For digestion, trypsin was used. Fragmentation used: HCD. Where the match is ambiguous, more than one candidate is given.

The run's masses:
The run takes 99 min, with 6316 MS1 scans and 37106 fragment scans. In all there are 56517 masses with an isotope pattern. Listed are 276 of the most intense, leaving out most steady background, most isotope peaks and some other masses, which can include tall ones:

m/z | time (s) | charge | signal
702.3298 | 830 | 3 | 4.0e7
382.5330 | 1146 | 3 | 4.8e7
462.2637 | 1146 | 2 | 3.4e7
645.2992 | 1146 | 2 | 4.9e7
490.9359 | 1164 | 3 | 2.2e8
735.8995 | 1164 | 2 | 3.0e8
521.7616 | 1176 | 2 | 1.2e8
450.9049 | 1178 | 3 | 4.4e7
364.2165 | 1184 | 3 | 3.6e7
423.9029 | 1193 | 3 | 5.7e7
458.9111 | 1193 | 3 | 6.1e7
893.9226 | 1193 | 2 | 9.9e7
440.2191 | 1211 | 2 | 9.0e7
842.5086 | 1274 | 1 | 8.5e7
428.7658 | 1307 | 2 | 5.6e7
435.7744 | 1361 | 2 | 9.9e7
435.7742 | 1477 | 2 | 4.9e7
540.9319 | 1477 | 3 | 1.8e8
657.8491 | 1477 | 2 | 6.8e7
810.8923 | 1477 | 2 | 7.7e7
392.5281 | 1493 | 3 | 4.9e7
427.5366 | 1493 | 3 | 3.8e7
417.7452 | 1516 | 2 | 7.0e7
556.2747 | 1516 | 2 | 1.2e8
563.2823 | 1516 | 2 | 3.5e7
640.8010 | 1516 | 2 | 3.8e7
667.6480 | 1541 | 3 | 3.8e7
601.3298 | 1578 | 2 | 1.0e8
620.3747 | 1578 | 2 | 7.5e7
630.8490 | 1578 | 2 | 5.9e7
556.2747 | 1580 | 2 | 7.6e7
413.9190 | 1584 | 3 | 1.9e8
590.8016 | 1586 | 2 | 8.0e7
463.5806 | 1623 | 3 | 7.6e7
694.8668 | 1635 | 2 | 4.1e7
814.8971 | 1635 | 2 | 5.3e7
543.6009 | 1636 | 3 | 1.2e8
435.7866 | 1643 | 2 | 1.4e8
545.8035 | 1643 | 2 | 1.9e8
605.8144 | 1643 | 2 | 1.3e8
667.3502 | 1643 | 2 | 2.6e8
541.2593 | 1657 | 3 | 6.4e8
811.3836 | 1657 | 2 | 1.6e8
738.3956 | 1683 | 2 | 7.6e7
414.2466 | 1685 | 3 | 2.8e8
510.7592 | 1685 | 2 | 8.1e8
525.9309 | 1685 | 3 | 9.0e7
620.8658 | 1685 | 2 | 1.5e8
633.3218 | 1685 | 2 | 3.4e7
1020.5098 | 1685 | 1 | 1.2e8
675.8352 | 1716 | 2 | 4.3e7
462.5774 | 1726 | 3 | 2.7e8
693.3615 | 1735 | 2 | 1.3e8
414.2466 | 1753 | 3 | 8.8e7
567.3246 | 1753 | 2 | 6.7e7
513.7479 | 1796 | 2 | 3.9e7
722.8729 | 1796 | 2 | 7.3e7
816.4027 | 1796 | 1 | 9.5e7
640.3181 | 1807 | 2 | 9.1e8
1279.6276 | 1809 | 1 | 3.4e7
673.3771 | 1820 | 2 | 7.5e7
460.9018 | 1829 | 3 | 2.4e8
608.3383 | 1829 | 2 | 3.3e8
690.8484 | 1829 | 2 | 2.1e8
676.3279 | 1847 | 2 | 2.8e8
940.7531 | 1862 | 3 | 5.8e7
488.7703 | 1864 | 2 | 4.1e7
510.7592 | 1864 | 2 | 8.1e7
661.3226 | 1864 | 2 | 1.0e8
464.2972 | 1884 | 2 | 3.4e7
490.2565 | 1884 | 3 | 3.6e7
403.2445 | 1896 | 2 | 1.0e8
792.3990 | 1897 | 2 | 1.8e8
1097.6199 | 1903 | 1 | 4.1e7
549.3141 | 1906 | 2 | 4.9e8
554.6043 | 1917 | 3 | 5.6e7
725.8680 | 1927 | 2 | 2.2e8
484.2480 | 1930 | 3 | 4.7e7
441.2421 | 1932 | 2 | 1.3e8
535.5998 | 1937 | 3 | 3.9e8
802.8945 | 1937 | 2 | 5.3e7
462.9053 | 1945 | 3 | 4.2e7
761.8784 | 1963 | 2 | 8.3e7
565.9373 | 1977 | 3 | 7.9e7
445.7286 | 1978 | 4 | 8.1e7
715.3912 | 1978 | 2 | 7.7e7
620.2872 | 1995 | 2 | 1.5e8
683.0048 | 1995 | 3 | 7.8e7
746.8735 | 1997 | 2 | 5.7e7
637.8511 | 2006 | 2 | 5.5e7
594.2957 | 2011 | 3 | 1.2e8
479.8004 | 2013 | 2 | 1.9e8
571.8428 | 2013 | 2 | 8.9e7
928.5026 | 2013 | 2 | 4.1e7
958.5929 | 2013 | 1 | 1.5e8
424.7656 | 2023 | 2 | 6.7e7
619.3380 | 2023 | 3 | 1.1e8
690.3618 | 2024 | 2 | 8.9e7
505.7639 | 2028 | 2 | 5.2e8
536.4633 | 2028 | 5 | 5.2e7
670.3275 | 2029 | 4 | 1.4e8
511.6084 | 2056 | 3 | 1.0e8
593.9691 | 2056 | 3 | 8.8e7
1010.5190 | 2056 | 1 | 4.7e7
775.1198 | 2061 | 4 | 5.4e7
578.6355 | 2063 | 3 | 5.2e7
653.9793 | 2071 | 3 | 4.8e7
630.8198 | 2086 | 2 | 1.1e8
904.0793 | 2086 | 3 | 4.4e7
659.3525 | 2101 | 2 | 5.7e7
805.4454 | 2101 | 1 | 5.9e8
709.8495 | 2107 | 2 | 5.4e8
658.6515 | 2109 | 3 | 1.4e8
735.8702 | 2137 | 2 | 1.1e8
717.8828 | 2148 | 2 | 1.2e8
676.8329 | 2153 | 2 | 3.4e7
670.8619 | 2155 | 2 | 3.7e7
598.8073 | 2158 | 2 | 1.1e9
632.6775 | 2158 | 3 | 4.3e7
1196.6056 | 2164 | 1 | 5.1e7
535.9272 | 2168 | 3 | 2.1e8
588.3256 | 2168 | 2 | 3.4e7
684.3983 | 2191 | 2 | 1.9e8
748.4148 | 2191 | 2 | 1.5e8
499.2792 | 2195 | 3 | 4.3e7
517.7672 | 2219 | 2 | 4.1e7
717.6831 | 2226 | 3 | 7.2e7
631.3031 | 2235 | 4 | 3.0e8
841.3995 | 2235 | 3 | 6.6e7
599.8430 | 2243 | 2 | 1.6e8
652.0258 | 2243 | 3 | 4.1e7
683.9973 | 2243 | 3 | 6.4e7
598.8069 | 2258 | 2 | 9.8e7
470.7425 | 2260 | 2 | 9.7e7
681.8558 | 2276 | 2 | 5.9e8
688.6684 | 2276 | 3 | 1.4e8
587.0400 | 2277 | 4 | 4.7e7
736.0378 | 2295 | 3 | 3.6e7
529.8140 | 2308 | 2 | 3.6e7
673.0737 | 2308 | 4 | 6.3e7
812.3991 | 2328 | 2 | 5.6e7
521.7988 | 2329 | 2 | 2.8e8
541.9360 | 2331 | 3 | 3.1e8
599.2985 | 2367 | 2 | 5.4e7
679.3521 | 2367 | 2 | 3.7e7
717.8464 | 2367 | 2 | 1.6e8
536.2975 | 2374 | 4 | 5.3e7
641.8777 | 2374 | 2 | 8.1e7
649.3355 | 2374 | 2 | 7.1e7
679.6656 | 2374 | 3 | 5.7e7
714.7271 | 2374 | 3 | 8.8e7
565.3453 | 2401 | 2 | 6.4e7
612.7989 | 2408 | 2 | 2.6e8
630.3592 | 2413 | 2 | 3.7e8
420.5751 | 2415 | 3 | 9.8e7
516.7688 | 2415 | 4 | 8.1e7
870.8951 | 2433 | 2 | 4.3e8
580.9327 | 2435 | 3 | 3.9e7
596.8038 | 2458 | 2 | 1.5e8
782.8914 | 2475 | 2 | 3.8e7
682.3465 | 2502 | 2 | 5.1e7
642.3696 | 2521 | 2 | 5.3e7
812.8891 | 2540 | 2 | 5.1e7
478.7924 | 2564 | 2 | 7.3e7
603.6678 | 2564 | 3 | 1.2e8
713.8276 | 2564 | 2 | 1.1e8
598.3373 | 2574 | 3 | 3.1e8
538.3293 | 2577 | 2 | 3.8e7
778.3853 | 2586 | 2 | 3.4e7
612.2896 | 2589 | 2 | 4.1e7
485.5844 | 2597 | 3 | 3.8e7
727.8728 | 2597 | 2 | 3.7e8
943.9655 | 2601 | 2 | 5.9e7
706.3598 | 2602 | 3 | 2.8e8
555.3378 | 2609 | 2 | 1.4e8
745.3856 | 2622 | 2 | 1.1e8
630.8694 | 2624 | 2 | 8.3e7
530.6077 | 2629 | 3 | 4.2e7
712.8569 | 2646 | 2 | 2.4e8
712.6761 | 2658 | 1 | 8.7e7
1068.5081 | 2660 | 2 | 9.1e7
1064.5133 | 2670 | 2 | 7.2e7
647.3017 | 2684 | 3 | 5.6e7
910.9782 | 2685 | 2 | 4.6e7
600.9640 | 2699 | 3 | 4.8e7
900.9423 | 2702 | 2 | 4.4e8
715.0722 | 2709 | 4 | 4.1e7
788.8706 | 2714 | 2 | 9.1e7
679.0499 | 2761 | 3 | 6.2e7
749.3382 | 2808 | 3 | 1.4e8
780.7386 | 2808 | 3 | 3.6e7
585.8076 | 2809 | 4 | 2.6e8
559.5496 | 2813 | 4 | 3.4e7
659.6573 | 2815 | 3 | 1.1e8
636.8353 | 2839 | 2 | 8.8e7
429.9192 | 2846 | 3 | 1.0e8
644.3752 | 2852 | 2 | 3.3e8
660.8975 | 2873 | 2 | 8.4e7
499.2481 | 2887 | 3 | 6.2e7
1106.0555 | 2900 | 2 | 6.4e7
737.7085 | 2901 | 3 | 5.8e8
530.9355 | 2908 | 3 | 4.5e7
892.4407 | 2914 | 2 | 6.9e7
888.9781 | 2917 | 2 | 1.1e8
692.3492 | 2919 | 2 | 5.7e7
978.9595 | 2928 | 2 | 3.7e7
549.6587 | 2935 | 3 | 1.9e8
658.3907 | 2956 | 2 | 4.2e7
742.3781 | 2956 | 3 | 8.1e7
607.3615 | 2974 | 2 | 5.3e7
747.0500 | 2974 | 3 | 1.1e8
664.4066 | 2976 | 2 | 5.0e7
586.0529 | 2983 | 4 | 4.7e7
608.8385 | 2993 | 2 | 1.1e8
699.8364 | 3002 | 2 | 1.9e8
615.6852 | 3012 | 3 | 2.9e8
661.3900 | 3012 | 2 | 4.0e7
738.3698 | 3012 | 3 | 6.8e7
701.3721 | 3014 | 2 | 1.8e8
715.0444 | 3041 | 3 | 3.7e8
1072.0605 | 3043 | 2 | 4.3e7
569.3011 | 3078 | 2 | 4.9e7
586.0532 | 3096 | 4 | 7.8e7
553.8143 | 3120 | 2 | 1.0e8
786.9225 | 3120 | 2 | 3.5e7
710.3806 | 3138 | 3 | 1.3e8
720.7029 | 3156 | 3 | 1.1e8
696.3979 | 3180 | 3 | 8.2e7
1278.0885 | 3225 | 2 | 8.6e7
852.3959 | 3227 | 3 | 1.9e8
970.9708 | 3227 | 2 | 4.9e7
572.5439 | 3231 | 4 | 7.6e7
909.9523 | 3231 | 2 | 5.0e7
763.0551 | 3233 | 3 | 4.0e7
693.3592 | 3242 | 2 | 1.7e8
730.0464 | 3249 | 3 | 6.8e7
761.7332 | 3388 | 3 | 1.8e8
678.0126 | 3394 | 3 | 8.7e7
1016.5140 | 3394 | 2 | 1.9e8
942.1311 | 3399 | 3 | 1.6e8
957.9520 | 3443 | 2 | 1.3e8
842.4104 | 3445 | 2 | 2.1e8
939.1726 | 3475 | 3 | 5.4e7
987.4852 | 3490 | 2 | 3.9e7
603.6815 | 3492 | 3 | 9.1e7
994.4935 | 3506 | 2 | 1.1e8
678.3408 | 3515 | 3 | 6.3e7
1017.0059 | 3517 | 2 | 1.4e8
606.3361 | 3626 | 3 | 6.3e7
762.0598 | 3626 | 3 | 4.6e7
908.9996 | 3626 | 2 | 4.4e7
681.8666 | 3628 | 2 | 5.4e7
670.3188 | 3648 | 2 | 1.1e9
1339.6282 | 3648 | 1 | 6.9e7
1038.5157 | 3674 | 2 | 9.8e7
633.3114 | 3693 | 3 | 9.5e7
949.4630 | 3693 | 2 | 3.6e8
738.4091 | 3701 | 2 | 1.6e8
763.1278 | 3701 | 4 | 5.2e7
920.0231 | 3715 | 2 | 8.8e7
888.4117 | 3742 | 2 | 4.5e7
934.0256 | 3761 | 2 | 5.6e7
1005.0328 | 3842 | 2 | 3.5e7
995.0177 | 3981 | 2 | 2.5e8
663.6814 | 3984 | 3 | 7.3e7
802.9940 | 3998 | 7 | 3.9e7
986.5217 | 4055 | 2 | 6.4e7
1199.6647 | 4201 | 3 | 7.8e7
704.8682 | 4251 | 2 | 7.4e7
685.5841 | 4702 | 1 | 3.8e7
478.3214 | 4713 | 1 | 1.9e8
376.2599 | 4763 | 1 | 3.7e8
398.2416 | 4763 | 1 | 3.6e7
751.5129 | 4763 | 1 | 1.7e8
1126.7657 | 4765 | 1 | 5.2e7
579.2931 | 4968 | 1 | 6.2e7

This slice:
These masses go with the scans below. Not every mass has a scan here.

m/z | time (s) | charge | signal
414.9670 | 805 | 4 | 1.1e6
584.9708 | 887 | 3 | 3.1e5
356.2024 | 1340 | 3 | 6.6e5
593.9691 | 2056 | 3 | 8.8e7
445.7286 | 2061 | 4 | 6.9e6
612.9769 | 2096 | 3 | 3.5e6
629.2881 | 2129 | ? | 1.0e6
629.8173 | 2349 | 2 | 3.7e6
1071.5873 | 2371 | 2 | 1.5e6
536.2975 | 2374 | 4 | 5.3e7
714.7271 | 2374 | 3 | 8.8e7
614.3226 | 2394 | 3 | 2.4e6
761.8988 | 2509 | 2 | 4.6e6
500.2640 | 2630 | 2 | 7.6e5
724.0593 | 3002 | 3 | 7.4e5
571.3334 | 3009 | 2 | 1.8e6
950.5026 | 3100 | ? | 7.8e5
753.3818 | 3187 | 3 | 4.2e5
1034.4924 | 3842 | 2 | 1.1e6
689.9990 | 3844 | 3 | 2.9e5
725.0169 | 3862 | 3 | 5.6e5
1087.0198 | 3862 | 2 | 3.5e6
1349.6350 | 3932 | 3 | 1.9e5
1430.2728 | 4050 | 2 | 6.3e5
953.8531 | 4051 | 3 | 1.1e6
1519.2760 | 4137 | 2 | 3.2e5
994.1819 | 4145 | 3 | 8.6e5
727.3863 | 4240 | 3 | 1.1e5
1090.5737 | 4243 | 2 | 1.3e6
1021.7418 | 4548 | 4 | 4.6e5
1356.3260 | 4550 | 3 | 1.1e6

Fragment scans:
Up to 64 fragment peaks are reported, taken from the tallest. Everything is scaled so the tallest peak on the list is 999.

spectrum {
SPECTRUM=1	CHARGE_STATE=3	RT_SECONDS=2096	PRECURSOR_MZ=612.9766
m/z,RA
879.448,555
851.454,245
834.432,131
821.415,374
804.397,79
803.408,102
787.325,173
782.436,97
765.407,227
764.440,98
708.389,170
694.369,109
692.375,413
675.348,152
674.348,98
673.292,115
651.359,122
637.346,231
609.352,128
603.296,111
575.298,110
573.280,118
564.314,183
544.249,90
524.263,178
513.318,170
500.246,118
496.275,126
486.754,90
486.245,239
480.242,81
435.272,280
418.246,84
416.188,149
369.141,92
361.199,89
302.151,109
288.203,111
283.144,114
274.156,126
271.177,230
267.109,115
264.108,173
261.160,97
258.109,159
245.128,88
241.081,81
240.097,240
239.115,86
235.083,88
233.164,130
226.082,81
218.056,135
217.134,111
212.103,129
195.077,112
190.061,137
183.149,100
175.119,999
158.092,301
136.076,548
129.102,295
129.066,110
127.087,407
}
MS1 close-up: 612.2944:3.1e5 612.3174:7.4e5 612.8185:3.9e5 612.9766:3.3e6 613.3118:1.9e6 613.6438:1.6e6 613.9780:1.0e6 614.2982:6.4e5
What each peak is: 175.119 = y1, 879.448 = b7, 136.076 = imm(Y), 692.375 = y5, 821.415 = y6, 158.092 = y1-NH3, 435.272 = y3, 851.454 = a7, 240.097 = EQ-H2O internal, 637.346 = b4, 271.177 = y2-NH3, 765.407 = b6, 564.314 = y4, 524.263 = b3, 708.389 = b5, 258.109 = EQ internal, 675.348 = y5-NH3, 233.164 = FL-CO internal, 609.352 = a4, 500.246 = b8-NH3++, 573.280 = b9++, 267.109 = HE internal, 288.203 = y2, 129.066 = AG internal, 803.408 = y6-H2O, 261.160 = FL internal, 361.199 = b2, 239.115 = HE-CO internal, 418.246 = y3-NH3, 804.397 = y6-NH3
Top candidate: [Carbamidomethyl]-RFYLAGNHEQEFLR
Chance of being right: 70%

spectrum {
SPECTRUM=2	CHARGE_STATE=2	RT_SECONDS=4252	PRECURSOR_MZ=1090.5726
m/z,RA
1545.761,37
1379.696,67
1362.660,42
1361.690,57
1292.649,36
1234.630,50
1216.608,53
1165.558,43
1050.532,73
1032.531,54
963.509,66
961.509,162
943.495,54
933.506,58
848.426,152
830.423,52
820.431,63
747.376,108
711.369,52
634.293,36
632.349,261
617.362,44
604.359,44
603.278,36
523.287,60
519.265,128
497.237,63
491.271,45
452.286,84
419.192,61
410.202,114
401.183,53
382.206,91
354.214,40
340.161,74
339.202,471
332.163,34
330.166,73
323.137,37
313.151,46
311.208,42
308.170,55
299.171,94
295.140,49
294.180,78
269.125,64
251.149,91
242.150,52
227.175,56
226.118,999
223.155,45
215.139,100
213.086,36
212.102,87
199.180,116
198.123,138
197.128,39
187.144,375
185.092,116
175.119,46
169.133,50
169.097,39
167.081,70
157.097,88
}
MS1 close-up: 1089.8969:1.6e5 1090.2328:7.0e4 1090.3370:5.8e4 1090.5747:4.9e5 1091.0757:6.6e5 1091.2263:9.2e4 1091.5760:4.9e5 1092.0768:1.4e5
What each peak is: 339.202 = PQL internal, 187.144 = a2, 632.349 = PNGLHL internal, 961.509 = b9, 848.426 = b8, 519.265 = PNGLH internal, 410.202 = PSPQ internal, 215.139 = b2, 382.206 = PNGL internal, 452.286 = PQLI internal, 330.166 = b3, 1379.696 = b13, 269.125 = PNG internal, 820.431 = a8, 419.192 = PSFS internal, 523.287 = PSPQL internal, 1361.690 = b13-H2O, 308.170 = GLH internal, 943.495 = b9-H2O, 711.369 = b7, 830.423 = b8-H2O, 295.140 = SPQ-H2O internal, 313.151 = SPQ internal, 617.362 = y5, 1362.660 = b13-NH3, 197.128 = b2-H2O, 1545.761 = b15-H2O, 603.278 = PSFSPS internal, 1292.649 = b12, 332.163 = PSF internal
Top candidate: TIDPNGLHLPSFSPSPQLIF
Chance of being right: 90%

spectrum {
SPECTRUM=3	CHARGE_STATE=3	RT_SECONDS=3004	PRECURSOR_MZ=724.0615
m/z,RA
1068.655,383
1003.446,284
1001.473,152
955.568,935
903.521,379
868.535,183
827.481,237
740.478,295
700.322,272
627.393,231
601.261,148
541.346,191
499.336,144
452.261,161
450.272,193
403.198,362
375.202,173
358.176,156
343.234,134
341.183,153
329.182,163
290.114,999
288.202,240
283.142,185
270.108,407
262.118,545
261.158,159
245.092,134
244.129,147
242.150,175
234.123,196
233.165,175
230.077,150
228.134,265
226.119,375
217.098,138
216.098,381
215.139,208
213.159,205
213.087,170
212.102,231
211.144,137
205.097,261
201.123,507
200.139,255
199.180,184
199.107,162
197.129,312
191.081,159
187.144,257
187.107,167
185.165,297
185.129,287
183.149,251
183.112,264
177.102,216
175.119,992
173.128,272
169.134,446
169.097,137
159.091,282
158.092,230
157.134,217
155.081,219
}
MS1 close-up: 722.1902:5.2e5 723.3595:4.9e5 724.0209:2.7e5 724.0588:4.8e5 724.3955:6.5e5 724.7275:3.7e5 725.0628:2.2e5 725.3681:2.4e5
What each peak is: 290.114 = b2, 955.568 = y8, 262.118 = a2, 1068.655 = y9, 403.198 = b3, 740.478 = y6, 1003.446 = b9, 627.393 = y5, 868.535 = y7, 242.150 = LAG internal, 375.202 = a3, 329.182 = ISQ internal, 499.336 = y4, 343.234 = y3
Top candidate: [Formyl]-NFLAGDKDNVISQIQRPVK
Chance of being right: 60%
Close rivals: NFLAGDK[Formyl]DNVISQIQRPVK (prob. 5%)

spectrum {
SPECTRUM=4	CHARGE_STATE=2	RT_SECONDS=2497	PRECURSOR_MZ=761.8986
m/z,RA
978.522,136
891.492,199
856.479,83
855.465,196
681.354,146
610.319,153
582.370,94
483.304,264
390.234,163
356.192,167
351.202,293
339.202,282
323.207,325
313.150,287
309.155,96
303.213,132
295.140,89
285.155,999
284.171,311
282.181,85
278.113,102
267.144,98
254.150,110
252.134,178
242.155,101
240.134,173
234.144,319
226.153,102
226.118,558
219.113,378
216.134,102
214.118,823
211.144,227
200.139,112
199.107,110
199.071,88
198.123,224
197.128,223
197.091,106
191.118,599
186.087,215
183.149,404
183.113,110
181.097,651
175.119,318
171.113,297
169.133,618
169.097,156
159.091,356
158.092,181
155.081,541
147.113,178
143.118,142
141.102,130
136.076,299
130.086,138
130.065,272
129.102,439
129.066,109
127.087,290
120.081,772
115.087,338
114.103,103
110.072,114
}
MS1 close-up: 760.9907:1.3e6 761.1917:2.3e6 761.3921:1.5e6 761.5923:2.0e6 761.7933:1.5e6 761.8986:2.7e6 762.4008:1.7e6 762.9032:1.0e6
What each peak is: 120.081 = imm(F), 191.118 = a2, 129.102 = y1-H2O, 219.113 = b2, 234.144 = y2, 136.076 = imm(Y), 313.150 = PQS internal, 339.202 = PLAG internal, 891.492 = y9, 147.113 = y1, 390.234 = y4, 610.319 = y6, 681.354 = y7, 130.086 = y1-NH3, 978.522 = y10, 278.113 = GYG internal, 216.134 = y2-H2O, 295.140 = PQS-H2O internal, 282.181 = PLA internal
Top candidate: AFTPQSPLAGYGVSK
Chance of being right: 99%

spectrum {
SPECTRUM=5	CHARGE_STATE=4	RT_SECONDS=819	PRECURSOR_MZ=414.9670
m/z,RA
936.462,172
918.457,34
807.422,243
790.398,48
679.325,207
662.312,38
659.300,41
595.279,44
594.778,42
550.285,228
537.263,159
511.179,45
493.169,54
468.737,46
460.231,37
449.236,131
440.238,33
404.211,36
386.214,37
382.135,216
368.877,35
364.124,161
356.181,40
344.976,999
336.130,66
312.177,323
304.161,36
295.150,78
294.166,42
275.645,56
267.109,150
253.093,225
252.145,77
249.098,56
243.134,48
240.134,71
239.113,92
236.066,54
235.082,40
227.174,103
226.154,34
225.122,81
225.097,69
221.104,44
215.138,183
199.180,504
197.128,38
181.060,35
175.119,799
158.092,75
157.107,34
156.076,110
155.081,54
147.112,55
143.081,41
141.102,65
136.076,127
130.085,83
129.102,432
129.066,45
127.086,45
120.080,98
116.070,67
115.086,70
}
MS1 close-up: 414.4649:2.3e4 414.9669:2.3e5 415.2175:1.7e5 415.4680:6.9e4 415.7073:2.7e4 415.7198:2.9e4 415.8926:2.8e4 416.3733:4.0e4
What each peak is: 175.119 = y1, 199.180 = a2, 312.177 = y2, 807.422 = y6, 550.285 = y4, 253.093 = DH internal, 382.135 = EDH internal, 679.325 = y5, 215.138 = LE-CO internal, 936.462 = y7, 364.124 = EDH-H2O internal, 537.263 = y8++, 267.109 = HE internal, 449.236 = y3, 227.174 = b2, 239.113 = TH internal, 225.122 = y3++, 295.150 = y2-NH3, 158.092 = y1-NH3, 225.097 = DH-CO internal, 275.645 = y4++, 249.098 = HE-H2O internal, 790.398 = y6-NH3, 243.134 = LE internal, 468.737 = y7++, 511.179 = EDHE internal, 221.104 = TH-H2O internal, 595.279 = y9++ iso1, 594.778 = y9++, 294.166 = y2-H2O, 659.300 = y10++, 404.211 = y6++, 157.107 = y1-H2O, 918.457 = y7-H2O
Top candidate: ILLEDHEKETHHR
Chance of being right: 99%

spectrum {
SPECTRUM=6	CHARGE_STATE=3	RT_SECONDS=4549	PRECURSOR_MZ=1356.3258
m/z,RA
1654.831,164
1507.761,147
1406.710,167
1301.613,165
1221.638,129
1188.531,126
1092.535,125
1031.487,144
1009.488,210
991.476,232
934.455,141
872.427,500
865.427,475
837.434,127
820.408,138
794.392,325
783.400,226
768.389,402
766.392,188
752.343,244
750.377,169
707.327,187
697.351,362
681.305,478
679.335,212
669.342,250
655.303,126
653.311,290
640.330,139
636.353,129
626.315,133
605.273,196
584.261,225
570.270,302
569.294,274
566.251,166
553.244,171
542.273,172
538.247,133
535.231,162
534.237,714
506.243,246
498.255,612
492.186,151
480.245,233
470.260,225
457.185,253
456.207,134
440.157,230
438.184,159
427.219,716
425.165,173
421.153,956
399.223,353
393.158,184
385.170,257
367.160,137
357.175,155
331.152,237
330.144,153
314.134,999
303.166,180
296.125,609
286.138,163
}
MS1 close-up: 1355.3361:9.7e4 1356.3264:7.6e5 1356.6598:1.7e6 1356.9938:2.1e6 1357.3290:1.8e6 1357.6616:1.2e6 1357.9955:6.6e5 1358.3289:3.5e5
What each peak is: 314.134 = PSE internal, 421.153 = PC[Carbamidomethyl]Y internal, 427.219 = PSEI internal, 534.237 = PC[Carbamidomethyl]YL internal, 498.255 = PSEIA internal, 296.125 = PSE-H2O internal, 872.427 = y9, 681.305 = PC[Carbamidomethyl]YLF internal, 865.427 = b9, 768.389 = b8, 697.351 = b7, 399.223 = y4-NH3, 794.392 = PC[Carbamidomethyl]YLFL internal, 570.270 = PNGGMI internal, 457.185 = PNGGM internal, 584.261 = b6, 679.335 = b7-H2O, 1009.488 = y10, 303.166 = y3, 750.377 = b8-H2O, 1406.710 = y14, 566.251 = b6-H2O, 1301.613 = b12, 1654.831 = y16, 286.138 = y3-NH3, 357.175 = LQD internal, 492.186 = APC[Carbamidomethyl]Y internal, 1507.761 = y15, 1221.638 = y12, 1188.531 = b11
Top candidate: AAQPSEIAPC[Carbamidomethyl]YLFLASLQDSSYFTGQVLHPNGGMIVNA
Chance of being right: 90%

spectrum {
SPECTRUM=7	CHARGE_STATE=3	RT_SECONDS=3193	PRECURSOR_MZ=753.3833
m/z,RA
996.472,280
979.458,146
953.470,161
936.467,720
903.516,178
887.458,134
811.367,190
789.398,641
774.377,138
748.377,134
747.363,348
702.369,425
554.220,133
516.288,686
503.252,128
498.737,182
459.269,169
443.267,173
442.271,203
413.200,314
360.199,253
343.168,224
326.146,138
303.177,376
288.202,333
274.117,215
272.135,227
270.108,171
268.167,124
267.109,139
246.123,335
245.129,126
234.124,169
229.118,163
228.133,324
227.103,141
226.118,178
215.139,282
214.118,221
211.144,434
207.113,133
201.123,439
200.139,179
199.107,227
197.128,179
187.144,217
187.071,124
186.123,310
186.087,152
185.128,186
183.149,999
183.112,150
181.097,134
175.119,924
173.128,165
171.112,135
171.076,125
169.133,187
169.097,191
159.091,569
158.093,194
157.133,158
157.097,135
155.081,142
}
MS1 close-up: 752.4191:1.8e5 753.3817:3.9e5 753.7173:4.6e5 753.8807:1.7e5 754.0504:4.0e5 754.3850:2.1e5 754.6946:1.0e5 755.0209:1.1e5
What each peak is: 175.119 = y1, 936.467 = y8, 516.288 = y5, 789.398 = y7, 159.091 = imm(W), 702.369 = y6, 228.133 = GVA internal, 215.139 = b2, 996.472 = b9, 360.199 = y3, 272.135 = y2-NH3, 343.168 = y3-NH3, 187.144 = a2, 158.093 = y1-NH3, 498.737 = b9++, 197.128 = b2-H2O, 459.269 = y4
Top candidate: LTGK[Carbamyl]HETADINVFSWGVANR
Chance of being right: 80%

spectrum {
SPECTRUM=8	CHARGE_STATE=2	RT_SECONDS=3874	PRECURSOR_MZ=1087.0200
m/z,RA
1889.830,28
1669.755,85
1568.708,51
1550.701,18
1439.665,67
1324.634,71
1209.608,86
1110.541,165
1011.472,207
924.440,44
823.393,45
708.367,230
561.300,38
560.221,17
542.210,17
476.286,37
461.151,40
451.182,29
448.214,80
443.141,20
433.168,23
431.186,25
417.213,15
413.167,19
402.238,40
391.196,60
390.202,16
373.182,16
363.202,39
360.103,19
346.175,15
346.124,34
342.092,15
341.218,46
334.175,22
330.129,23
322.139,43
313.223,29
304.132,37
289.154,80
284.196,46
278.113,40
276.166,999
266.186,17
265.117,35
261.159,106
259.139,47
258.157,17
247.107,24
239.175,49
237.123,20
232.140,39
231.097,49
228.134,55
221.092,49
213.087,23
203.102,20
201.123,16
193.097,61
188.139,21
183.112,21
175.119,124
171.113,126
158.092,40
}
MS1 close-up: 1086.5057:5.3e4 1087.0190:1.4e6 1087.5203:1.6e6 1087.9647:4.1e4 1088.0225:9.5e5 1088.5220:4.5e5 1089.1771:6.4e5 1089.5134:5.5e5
What each peak is: 276.166 = y2, 708.367 = y6, 1011.472 = y9, 1110.541 = y10, 171.113 = b2, 175.119 = y1, 261.159 = FI internal, 1209.608 = y11, 1669.755 = y15, 448.214 = y4, 1324.634 = y12, 1439.665 = y13, 193.097 = GY-CO internal, 391.196 = y3, 1568.708 = y14, 231.097 = TE internal, 221.092 = GY internal, 259.139 = y2-NH3, 341.218 = b4, 284.196 = b3, 823.393 = y7, 924.440 = y8, 322.139 = GYT internal, 158.092 = y1-NH3, 461.151 = TEDD internal, 561.300 = y5, 265.117 = YT internal, 346.124 = TED internal, 313.223 = a4, 451.182 = GYTE internal, 1889.830 = y17, 431.186 = y4-NH3, 247.107 = YT-H2O internal, 330.129 = DDV internal, 213.087 = TE-H2O internal, 334.175 = LGY internal, 203.102 = TE-CO internal, 237.123 = YT-CO internal, 360.103 = EDD internal, 1550.701 = y14-H2O, 266.186 = b3-H2O, 258.157 = y2-H2O, 373.182 = y3-H2O, 342.092 = EDD-H2O internal
Top candidate: GILGYTEDDVVSTDFIGDTR
Chance of being right: 99%

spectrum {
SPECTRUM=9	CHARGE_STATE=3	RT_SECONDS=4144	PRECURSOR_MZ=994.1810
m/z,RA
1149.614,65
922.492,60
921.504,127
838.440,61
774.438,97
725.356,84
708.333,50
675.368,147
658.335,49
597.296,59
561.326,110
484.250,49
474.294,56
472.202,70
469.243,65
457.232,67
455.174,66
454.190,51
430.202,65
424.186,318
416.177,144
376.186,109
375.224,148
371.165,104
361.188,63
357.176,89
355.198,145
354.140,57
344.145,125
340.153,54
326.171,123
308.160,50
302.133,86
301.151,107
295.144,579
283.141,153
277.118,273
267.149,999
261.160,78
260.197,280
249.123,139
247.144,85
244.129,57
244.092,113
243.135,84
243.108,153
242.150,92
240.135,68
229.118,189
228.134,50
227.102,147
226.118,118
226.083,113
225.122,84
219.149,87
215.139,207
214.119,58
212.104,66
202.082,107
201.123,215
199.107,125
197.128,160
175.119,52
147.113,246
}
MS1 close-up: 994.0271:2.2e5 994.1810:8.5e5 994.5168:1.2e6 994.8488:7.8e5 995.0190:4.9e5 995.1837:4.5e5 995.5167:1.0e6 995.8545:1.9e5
What each peak is: 267.149 = a2, 295.144 = b2, 424.186 = b3, 260.197 = y2, 147.113 = y1, 283.141 = VNS-H2O internal, 375.224 = y3, 675.368 = y6, 355.198 = PEK internal, 416.177 = NSVD internal, 921.504 = y8, 344.145 = DLD internal, 561.326 = y5, 376.186 = DIF internal, 301.151 = VNS internal, 371.165 = NQQ internal, 774.438 = y7, 357.176 = LQD internal, 302.133 = SVD internal, 725.356 = PEKNQQ internal, 472.202 = QDLD internal, 457.232 = DLDI internal, 469.243 = PEKN internal, 1149.614 = y10, 361.188 = FVN internal, 597.296 = PEKNQ internal, 474.294 = y4, 658.335 = y6-NH3, 484.250 = NQQL internal
Top candidate: FFEITPEKNQQLQDLDIFVNSVDIK
Chance of being right: 75%
Close rivals: FFELTPEKNQQLQDLDLFVNSVDLK (prob. 15%)

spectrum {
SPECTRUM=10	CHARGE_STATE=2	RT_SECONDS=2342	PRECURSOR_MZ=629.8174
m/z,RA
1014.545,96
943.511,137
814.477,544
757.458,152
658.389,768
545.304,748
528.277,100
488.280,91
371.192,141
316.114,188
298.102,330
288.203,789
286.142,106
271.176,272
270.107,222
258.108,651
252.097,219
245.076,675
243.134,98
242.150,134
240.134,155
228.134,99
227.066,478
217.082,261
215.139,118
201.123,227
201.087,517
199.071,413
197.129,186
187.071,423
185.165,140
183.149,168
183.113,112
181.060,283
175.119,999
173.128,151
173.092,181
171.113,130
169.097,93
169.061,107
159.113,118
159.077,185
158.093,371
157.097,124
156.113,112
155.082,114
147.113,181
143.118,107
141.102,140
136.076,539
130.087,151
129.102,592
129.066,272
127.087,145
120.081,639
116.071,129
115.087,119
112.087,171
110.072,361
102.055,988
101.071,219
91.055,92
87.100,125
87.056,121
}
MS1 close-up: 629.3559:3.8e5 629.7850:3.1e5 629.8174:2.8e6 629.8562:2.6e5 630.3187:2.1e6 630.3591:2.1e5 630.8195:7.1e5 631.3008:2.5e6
What each peak is: 175.119 = y1, 102.055 = a1, 288.203 = y2, 658.389 = y6, 545.304 = y5, 245.076 = b2, 258.108 = AEG internal, 129.102 = GV-CO internal, 814.477 = y8, 201.087 = AE internal, 227.066 = b2-H2O, 187.071 = DA internal, 158.093 = y1-NH3, 298.102 = b3-H2O, 271.176 = y2-NH3, 129.066 = GA internal, 217.082 = a2, 101.071 = GA-CO internal, 316.114 = b3, 159.077 = DA-CO internal, 173.092 = AE-CO internal, 112.087 = imm(R-NH3), 757.458 = y7, 371.192 = IGAE internal, 943.511 = y9, 242.150 = IGA internal, 171.113 = IG internal, 157.097 = GV internal, 215.139 = EL-CO internal, 143.118 = IG-CO internal, 286.142 = EGV internal, 528.277 = y5-NH3, 243.134 = EL internal, 488.280 = y4
Top candidate: EDAEGVIGAELR
Chance of being right: 99%

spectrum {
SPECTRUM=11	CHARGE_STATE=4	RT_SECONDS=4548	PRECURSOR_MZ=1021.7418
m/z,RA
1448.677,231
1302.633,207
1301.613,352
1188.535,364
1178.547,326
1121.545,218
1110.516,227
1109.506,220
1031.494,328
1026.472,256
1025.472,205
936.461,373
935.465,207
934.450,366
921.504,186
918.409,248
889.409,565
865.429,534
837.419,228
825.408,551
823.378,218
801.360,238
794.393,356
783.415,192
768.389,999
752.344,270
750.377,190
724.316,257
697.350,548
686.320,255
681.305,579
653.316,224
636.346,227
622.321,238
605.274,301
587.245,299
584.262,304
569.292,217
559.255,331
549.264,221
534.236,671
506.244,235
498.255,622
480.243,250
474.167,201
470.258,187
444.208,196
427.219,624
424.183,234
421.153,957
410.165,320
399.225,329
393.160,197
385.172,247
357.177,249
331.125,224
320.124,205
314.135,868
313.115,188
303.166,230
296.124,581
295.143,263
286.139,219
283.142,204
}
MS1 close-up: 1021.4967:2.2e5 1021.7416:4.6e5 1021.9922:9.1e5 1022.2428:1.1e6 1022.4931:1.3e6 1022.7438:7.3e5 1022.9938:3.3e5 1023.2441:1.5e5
Against scan 6, this peptide measures about 16.98 Da heavier. Shared peaks include that scan's b6, b7, b8, b11, b12 and y3. Moved by the same mass: that scan's y9 to 889.409, y10 to 1026.472.
What each peak is: 768.389 = b8, 421.153 = PC[Carbamidomethyl]Y internal, 314.135 = PSE internal, 534.236 = PC[Carbamidomethyl]YL internal, 427.219 = PSEI internal, 498.255 = PSEIA internal, 296.124 = PSE-H2O internal, 681.305 = PC[Carbamidomethyl]YLF internal, 889.409 = y9, 825.408 = y9-CH4SO, 697.350 = b7, 1188.535 = b11, 794.393 = PC[Carbamidomethyl]YLFL internal, 1301.613 = b12, 399.225 = y4-NH3, 584.262 = b6, 587.245 = PN[Deamidated]GGM[Oxidation]I internal, 1026.472 = y10, 357.177 = LQD internal, 1448.677 = b13, 303.166 = y3, 331.125 = QDS internal, 286.139 = y3-NH3, 1025.472 = b10, 474.167 = PN[Deamidated]GGM[Oxidation] internal, 444.208 = SLQD internal, 750.377 = b8-H2O, 313.115 = QDS-H2O internal
Top candidate: AAQPSEIAPC[Carbamidomethyl]YLFLASLQDSSYFTGQVLHPN[Deamidated]GGM[Oxidation]IVNA
Chance of being right: 75%

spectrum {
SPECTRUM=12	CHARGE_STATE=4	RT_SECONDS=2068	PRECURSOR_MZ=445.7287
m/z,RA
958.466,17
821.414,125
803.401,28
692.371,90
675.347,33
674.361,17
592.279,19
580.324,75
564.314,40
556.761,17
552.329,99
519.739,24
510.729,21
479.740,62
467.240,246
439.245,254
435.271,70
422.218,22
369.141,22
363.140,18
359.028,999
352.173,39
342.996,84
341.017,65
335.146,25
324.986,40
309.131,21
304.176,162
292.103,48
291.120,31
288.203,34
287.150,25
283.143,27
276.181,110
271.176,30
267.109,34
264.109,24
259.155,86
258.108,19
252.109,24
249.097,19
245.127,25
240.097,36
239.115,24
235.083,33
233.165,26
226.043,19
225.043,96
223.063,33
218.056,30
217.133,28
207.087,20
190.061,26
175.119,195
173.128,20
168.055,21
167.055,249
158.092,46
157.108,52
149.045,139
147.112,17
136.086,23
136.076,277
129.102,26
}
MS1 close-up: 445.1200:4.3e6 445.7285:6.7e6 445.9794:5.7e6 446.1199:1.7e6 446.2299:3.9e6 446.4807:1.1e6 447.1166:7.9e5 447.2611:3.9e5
What each peak is: 136.076 = imm(Y), 439.245 = a3, 467.240 = b3, 175.119 = y1, 304.176 = b2, 821.414 = y6, 276.181 = a2, 552.329 = a4, 692.371 = y5, 580.324 = b4, 435.271 = y3, 479.740 = y7++, 157.108 = y1-H2O, 158.092 = y1-NH3, 564.314 = y4, 240.097 = EQ-H2O internal, 288.203 = y2, 267.109 = HE internal, 675.347 = y5-NH3, 271.176 = y2-NH3, 803.401 = b13++, 287.150 = b2-NH3, 252.109 = NH internal, 239.115 = HE-CO internal, 309.131 = GNH internal, 258.108 = EQ internal, 249.097 = HE-H2O internal, 592.279 = y10-NH3++, 674.361 = y5-H2O, 958.466 = y7, 556.761 = y9-NH3++
Top candidate: RFYLAGNHEQEFLR
Chance of being right: 99%

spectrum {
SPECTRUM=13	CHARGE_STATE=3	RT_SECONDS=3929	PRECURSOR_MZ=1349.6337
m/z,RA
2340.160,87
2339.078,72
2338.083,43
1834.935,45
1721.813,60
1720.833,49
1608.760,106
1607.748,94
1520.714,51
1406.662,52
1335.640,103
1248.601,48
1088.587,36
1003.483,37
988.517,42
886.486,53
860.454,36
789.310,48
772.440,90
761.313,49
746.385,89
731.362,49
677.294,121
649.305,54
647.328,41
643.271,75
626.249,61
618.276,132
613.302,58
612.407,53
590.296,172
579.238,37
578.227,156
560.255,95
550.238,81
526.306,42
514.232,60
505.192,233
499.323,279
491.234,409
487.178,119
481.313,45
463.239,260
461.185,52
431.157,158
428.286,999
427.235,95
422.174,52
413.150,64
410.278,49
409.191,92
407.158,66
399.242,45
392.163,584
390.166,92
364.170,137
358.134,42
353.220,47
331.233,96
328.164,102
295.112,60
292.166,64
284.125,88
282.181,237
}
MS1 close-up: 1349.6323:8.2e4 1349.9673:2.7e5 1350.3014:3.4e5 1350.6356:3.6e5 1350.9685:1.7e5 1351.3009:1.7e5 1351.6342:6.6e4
What each peak is: 428.286 = y4, 392.163 = PM[Oxidation]F internal, 491.234 = PM[Oxidation]FV internal, 499.323 = y5, 282.181 = LAP internal, 505.192 = PEYD internal, 590.296 = PM[Oxidation]FVV internal, 431.157 = b4, 578.227 = b5, 618.276 = PEYDI internal, 677.294 = b6, 487.178 = NENE internal, 1608.760 = y15 iso1, 1335.640 = y12, 331.233 = y3, 1607.748 = y15, 390.166 = PEY internal, 772.440 = y7, 284.125 = b3, 2339.078 = y21 iso1, 407.158 = NEY internal, 413.150 = b4-H2O, 514.232 = b5-CH4SO, 886.486 = y8, 612.407 = y6, 1406.662 = y13, 1520.714 = y14, 410.278 = y4-H2O, 1720.833 = y16, 731.362 = PEYDII internal, 1248.601 = y11, 353.220 = APLA internal, 2338.083 = y21, 358.134 = NEN internal, 1088.587 = y10
Top candidate: DAPM[Oxidation]FVVGVNENEYKPEYDIISNASC[Carbamidomethyl]TTNC[Carbamidomethyl]LAPLAK
Chance of being right: 99%

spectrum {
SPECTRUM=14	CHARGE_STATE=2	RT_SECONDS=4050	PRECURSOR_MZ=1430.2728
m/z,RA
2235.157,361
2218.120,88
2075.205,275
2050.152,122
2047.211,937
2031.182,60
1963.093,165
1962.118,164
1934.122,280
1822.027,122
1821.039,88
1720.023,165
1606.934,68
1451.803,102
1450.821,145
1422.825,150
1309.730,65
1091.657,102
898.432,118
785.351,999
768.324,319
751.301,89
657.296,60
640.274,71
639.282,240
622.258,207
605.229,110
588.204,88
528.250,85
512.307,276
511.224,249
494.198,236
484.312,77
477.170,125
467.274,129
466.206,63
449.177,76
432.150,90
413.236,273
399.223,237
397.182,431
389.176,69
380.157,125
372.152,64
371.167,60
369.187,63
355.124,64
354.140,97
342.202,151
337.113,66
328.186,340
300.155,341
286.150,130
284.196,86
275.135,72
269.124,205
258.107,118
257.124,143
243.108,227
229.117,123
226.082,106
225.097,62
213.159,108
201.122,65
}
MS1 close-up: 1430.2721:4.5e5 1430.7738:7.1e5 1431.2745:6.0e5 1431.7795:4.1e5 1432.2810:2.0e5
What each peak is: 785.351 = y7, 2047.211 = a19, 397.182 = PGNQ internal, 2235.157 = y20, 300.155 = DLA internal, 328.186 = b3, 768.324 = y7-NH3, 1934.122 = a18, 512.307 = b5, 2075.205 = b19, 413.236 = LDLA internal, 511.224 = PGNQN internal, 639.282 = PGNQNQ internal, 269.124 = PGN internal, 1962.118 = b18, 342.202 = LDL internal, 257.124 = y2-H2O, 467.274 = PVNR internal, 258.107 = y2-NH3, 898.432 = y8, 213.159 = b2, 1091.657 = b10, 2218.120 = y20-NH3, 484.312 = a5, 275.135 = y2, 389.176 = y3, 372.152 = y3-NH3, 371.167 = y3-H2O
Top candidate: VLDLAIPVNRPGQIQSFLLPGNQNQQ
Chance of being right: 90%

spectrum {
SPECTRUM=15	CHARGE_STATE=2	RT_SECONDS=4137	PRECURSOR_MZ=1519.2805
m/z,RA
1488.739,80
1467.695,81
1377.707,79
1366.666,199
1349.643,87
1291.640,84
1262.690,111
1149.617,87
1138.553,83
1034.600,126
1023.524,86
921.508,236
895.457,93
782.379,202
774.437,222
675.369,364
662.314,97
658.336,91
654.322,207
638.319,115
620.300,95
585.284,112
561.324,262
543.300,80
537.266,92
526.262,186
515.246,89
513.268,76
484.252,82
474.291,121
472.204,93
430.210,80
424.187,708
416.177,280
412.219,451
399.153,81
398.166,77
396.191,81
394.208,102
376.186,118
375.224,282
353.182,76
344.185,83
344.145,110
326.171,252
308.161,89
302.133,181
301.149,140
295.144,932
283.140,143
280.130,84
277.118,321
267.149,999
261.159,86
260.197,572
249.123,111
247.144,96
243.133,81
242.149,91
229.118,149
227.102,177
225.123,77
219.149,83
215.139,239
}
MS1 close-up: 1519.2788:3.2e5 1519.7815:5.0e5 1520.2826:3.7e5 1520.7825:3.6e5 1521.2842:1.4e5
What each peak is: 267.149 = a2, 295.144 = b2, 424.187 = b3, 260.197 = y2, 412.219 = PEK[Carbamidomethyl] internal, 675.369 = y6, 277.118 = FE internal, 375.224 = y3, 416.177 = NSVD internal, 561.324 = y5, 215.139 = LT internal, 921.508 = y8, 774.437 = y7, 654.322 = PEK[Carbamidomethyl]NQ internal, 782.379 = PEK[Carbamidomethyl]NQQ internal, 526.262 = PEK[Carbamidomethyl]N internal, 302.133 = SVD internal, 227.102 = PE internal, 229.118 = DL internal, 283.140 = VNS-H2O internal, 301.149 = VNS internal, 1034.600 = y9, 474.291 = y4, 376.186 = DLF internal, 638.319 = b5, 1262.690 = y11, 249.123 = FE-CO internal, 344.145 = DLD internal, 394.208 = PEK[Carbamidomethyl]-H2O internal, 247.144 = FV internal, 620.300 = b5-H2O, 472.204 = QDLD internal, 537.266 = b4, 242.149 = QL internal, 658.336 = y6-NH3, 1149.617 = y10, 261.159 = LF internal, 1291.640 = b10, 219.149 = FV-CO internal, 484.252 = NQQL internal, 243.133 = EL internal, 396.191 = a3, 1488.739 = y13-NH3, 225.123 = EL-H2O internal, 513.268 = TPEK[Carbamidomethyl] internal
Top candidate: FFELTPEK[Carbamidomethyl]NQQLQDLDLFVNSVDLK
Chance of being right: 50%
Close rivals: FFELTPE[Carbamidomethyl]KNQQLQDLDLFVNSVDLK (prob. 10%); FFEITPE[Carbamidomethyl]KNQQLQDLDIFVNSVDIK (prob. 10%)

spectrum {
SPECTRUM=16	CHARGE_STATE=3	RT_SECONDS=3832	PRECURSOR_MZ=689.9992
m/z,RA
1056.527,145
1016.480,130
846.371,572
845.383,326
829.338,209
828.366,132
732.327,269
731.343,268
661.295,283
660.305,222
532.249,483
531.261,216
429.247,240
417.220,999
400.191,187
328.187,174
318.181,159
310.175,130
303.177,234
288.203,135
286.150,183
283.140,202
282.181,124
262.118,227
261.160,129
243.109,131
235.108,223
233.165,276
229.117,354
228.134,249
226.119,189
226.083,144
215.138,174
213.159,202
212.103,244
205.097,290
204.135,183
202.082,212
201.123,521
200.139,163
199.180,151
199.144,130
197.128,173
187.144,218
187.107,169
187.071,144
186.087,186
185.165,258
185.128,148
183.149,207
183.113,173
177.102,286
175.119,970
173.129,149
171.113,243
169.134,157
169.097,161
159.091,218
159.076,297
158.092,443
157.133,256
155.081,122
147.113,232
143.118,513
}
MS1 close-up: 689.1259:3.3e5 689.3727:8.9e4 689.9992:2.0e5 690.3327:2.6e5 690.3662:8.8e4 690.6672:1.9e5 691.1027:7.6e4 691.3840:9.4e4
What each peak is: 417.220 = y3, 175.119 = y1, 846.371 = y7, 532.249 = y4, 158.092 = y1-NH3, 159.076 = b2, 661.295 = y5, 732.327 = y6, 303.177 = y2, 262.118 = GFG internal, 829.338 = y7-NH3, 400.191 = y3-NH3, 286.150 = y2-NH3, 318.181 = LFG internal, 828.366 = y7-H2O, 1016.480 = y9
Top candidate: ASSNLDLFGFGINAEN[Deamidated]NQR
Chance of being right: 85%
Close rivals: ASSNLDLFGFGIN[Deamidated]AENNQR (prob. 10%); ASSNLDLFGFGINAENN[Deamidated]QR (prob. 5%)

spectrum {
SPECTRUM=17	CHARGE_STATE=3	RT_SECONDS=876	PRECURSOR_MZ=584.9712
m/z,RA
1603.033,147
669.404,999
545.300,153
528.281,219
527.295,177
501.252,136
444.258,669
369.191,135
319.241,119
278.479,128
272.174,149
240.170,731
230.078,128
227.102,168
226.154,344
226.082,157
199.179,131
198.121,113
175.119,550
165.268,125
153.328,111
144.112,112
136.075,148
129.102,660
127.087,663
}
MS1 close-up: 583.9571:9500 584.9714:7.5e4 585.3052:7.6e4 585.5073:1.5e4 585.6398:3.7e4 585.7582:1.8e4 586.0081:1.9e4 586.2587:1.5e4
What each peak is: no ion series assigned
Top candidate: none found

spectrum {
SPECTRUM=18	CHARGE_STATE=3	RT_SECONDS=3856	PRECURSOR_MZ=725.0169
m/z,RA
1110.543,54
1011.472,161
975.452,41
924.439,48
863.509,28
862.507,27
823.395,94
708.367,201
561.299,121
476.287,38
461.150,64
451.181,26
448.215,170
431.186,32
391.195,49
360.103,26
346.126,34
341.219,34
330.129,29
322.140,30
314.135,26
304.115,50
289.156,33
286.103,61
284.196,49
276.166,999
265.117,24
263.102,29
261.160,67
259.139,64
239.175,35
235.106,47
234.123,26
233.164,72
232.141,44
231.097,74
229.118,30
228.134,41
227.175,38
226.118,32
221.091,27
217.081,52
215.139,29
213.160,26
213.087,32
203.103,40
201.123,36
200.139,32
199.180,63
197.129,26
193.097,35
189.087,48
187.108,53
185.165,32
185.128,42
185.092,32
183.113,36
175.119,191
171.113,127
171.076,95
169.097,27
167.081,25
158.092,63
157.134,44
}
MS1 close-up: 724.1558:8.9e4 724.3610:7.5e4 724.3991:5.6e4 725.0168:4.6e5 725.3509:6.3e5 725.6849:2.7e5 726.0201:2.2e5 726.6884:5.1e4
Same neutral mass as scan 8, in a different charge state and at about the same time. The peaks in common include scan 8's y3, y4, y5, y6, y7, y8, y9 and y10.
What each peak is: 276.166 = y2, 708.367 = y6, 175.119 = y1, 448.215 = y4, 1011.472 = y9, 171.113 = b2, 561.299 = y5, 171.076 = ST-H2O internal, 823.395 = y7, 231.097 = TE internal, 233.164 = FI-CO internal, 261.160 = FI internal, 461.150 = TEDD internal, 259.139 = y2-NH3, 199.180 = IL-CO internal, 158.092 = y1-NH3, 286.103 = STD-H2O internal, 1110.543 = y10, 187.108 = VS internal, 217.081 = TD internal, 304.115 = STD internal, 391.195 = y3, 284.196 = b3, 189.087 = ST internal, 924.439 = y8, 235.106 = DF-CO internal, 203.103 = TE-CO internal, 227.175 = IL internal, 193.097 = GY-CO internal, 346.126 = TED internal, 341.219 = b4, 213.087 = TE-H2O internal, 431.186 = y4-NH3, 322.140 = GYT internal, 263.102 = DF internal, 330.129 = DDV internal, 169.097 = VS-H2O internal, 221.091 = GY internal, 360.103 = EDD internal, 451.181 = GYTE internal, 265.117 = YT internal
Top candidate: GILGYTEDDVVSTDFIGDTR
Chance of being right: 99%

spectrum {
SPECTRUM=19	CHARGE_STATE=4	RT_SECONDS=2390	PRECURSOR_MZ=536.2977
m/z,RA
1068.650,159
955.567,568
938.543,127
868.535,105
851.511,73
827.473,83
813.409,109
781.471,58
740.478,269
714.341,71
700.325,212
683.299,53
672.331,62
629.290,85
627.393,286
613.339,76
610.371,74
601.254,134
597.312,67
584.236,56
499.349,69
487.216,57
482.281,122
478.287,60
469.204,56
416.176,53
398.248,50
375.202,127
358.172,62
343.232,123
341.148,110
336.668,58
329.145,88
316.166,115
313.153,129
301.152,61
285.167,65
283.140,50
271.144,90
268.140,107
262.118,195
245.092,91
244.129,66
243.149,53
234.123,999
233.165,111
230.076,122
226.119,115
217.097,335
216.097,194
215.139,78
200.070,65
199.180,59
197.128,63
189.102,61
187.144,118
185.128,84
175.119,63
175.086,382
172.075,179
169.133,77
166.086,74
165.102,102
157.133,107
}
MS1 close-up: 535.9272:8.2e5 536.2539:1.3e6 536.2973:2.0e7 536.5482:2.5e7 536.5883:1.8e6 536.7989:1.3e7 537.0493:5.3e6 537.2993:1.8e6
What each peak is: 234.123 = a2, 955.567 = y8, 627.393 = y5, 740.478 = y6, 262.118 = b2, 216.097 = SQ internal, 1068.650 = y9, 375.202 = b3, 938.543 = y8-NH3, 343.232 = y3, 230.076 = DN internal, 813.409 = b15-H2O++, 157.133 = LA-CO internal, 868.535 = y7, 245.092 = b2-NH3, 329.145 = DNV internal, 185.128 = LA internal, 169.133 = PV-CO internal, 610.371 = y5-NH3, 851.511 = y7-NH3, 244.129 = DK internal, 285.167 = QR internal, 197.128 = PV internal, 358.172 = b3-NH3, 301.152 = GDK internal, 478.287 = y8++, 416.176 = GDKD internal, 398.248 = IQR internal
Top candidate: NFLAGDKDNVISQIQRPVK
Chance of being right: 90%

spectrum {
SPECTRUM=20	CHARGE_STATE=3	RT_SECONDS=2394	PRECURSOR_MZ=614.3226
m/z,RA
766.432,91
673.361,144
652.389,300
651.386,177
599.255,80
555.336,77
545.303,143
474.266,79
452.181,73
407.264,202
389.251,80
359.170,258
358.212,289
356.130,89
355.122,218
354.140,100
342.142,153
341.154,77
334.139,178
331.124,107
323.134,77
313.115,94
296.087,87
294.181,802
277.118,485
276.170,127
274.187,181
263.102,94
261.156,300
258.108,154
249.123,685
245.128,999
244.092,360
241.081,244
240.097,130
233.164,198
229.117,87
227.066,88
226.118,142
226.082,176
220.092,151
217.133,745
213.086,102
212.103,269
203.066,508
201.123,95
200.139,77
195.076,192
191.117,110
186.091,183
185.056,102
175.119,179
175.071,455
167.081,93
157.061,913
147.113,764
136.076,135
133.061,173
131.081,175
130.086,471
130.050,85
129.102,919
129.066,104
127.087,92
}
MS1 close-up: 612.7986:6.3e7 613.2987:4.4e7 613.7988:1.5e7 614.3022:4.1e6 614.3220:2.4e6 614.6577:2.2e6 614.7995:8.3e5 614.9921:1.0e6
What each peak is: 274.187 = y2, 175.119 = y1, 673.361 = y6, 545.303 = y5, 474.266 = y4
Top candidate: KPVEWSDAAAIQAAEVR
Chance of being right: 90%

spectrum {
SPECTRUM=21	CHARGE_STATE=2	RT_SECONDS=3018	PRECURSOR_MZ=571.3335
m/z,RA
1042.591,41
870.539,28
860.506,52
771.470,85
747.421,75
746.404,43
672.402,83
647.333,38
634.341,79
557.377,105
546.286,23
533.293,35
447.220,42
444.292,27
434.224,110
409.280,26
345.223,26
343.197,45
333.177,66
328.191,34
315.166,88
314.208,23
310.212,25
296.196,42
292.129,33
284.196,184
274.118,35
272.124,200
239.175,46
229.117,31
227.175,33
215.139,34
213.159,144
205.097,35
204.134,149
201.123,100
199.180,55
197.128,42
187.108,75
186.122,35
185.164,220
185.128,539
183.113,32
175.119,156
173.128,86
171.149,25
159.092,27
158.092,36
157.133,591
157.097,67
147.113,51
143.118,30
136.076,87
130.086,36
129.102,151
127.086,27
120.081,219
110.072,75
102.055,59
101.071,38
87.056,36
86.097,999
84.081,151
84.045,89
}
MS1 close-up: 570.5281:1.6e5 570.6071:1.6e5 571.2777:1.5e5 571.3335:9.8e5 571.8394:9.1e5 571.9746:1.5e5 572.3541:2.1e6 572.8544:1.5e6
What each peak is: 86.097 = imm(L/I), 272.124 = b3, 175.119 = y1, 129.102 = a2, 557.377 = y5, 771.470 = y7, 672.402 = y6, 157.097 = b2, 1042.591 = y10, 158.092 = y1-NH3, 328.191 = y6-NH3++, 870.539 = y8, 444.292 = y4, 345.223 = y3
Top candidate: VGDVVDLVGLR
Chance of being right: 99%
Probably co-isolated: AIVIVTVNEGK (2+, m/z 571.84): 147.113 = y1, 185.128 = b2, 204.134 = y2, 284.196 = b3, 333.177 = y3, 447.220 = y4, 546.286 = y5, 647.333 = y6, 746.404 = y7

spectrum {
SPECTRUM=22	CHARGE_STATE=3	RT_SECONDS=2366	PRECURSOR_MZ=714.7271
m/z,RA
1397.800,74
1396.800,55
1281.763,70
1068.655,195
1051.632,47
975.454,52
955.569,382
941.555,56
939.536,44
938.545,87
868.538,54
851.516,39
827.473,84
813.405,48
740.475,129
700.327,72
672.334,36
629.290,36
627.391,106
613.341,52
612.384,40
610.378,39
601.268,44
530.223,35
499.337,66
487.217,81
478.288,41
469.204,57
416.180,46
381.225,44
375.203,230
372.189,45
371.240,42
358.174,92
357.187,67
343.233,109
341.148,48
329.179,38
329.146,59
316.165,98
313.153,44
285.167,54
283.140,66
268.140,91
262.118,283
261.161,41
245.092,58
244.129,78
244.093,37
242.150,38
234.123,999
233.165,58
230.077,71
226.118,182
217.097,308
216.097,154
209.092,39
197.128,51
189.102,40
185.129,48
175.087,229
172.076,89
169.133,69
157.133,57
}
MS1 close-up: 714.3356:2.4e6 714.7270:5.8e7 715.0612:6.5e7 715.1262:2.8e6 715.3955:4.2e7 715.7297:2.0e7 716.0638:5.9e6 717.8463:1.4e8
Same neutral mass as scan 19, in a different charge state and at about the same time. The peaks in common include that scan's b3, y3, y5, y6, y7, y8, y8++ and y9.
What each peak is: 234.123 = a2, 955.569 = y8, 262.118 = b2, 375.203 = b3, 1068.655 = y9, 216.097 = SQ internal, 740.475 = y6, 343.233 = y3, 627.391 = y5, 358.174 = b3-NH3, 938.545 = y8-NH3, 244.129 = DK internal, 1397.800 = y12 iso1, 230.077 = DN internal, 1281.763 = y11, 169.133 = PV-CO internal, 499.337 = y4, 329.146 = DNV internal, 245.092 = b2-NH3, 233.165 = FL-CO internal, 157.133 = LA-CO internal, 1396.800 = y12, 285.167 = QR internal, 868.538 = y7, 975.454 = b9, 197.128 = PV internal, 185.129 = LA internal, 1051.632 = y9-NH3, 416.180 = GDKD internal, 372.189 = AGDK internal, 601.268 = b6-NH3, 261.161 = FL internal, 478.288 = y8++, 851.516 = y7-NH3, 242.150 = QI internal, 329.179 = ISQ internal, 244.093 = AGD internal
Top candidate: NFLAGDKDNVISQIQRPVK
Chance of being right: 99%

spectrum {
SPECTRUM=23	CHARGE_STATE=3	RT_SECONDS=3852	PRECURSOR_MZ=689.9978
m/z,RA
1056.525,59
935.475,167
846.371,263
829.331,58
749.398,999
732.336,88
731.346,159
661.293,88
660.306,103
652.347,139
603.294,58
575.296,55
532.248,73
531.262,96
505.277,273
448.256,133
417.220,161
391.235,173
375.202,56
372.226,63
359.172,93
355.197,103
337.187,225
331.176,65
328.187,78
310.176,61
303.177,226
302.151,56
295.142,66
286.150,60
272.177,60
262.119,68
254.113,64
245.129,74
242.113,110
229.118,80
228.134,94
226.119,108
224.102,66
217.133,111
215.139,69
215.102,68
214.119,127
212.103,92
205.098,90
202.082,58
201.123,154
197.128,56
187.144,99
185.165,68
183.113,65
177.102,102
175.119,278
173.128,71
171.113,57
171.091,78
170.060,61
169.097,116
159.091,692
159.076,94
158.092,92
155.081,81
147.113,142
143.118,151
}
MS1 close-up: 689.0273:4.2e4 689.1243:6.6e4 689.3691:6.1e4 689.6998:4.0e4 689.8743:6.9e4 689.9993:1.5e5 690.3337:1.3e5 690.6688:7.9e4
The same precursor as scan 16 and at about the same time. A modification may sit on another residue here, which would move the fragments between the two sites. The peaks in common include that scan's b2, y1, y2, y3 and y7.
What each peak is: 175.119 = y1, 846.371 = y7, 303.177 = y2, 417.220 = y3, 731.346 = y6, 660.306 = y5, 531.262 = y4, 159.076 = b2, 158.092 = y1-NH3, 262.119 = GFG internal, 286.150 = y2-NH3, 375.202 = GFGI internal
Top candidate: ASSNLDLFGFGIN[Deamidated]AENNQR
Chance of being right: 70%
Close rivals: ASSNLDLFGFGINAEN[Deamidated]NQR (prob. 15%)

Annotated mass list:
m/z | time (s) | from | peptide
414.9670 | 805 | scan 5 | ILLEDHEKETHHR
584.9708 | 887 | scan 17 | unknown
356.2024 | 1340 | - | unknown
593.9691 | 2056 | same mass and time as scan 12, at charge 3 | RFYLAGNHEQEFLR
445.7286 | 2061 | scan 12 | RFYLAGNHEQEFLR
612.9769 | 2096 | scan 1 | [Carbamidomethyl]-RFYLAGNHEQEFLR (uncertain)
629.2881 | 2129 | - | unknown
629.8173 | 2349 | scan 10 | EDAEGVIGAELR
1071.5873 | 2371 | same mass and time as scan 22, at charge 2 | NFLAGDKDNVISQIQRPVK
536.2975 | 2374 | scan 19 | NFLAGDKDNVISQIQRPVK
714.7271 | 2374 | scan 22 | NFLAGDKDNVISQIQRPVK
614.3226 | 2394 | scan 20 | KPVEWSDAAAIQAAEVR
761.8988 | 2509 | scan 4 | AFTPQSPLAGYGVSK
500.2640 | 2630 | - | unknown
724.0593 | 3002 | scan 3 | [Formyl]-NFLAGDKDNVISQIQRPVK (uncertain)
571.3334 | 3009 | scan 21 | VGDVVDLVGLR
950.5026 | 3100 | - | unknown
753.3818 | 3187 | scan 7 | LTGK[Carbamyl]HETADINVFSWGVANR (uncertain)
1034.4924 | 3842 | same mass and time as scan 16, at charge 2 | ASSNLDLFGFGINAEN[Deamidated]NQR (site uncertain)
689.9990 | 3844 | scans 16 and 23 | ASSNLDLFGFGINAEN[Deamidated]NQR (site uncertain)
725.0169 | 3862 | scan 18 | GILGYTEDDVVSTDFIGDTR
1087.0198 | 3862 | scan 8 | GILGYTEDDVVSTDFIGDTR
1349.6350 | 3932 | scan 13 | DAPM[Oxidation]FVVGVNENEYKPEYDIISNASC[Carbamidomethyl]TTNC[Carbamidomethyl]LAPLAK
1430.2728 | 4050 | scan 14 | VLDLAIPVNRPGQIQSFLLPGNQNQQ
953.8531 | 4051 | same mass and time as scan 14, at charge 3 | VLDLAIPVNRPGQIQSFLLPGNQNQQ
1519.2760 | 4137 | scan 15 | FFELTPEK[Carbamidomethyl]NQQLQDLDLFVNSVDLK (only a guess)
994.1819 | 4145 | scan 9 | FFEITPEKNQQLQDLDIFVNSVDIK (I or L uncertain)
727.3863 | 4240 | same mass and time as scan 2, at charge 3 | TIDPNGLHLPSFSPSPQLIF
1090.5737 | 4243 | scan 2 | TIDPNGLHLPSFSPSPQLIF
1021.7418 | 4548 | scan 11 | AAQPSEIAPC[Carbamidomethyl]YLFLASLQDSSYFTGQVLHPN[Deamidated]GGM[Oxidation]IVNA (uncertain)
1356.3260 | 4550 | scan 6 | AAQPSEIAPC[Carbamidomethyl]YLFLASLQDSSYFTGQVLHPNGGMIVNA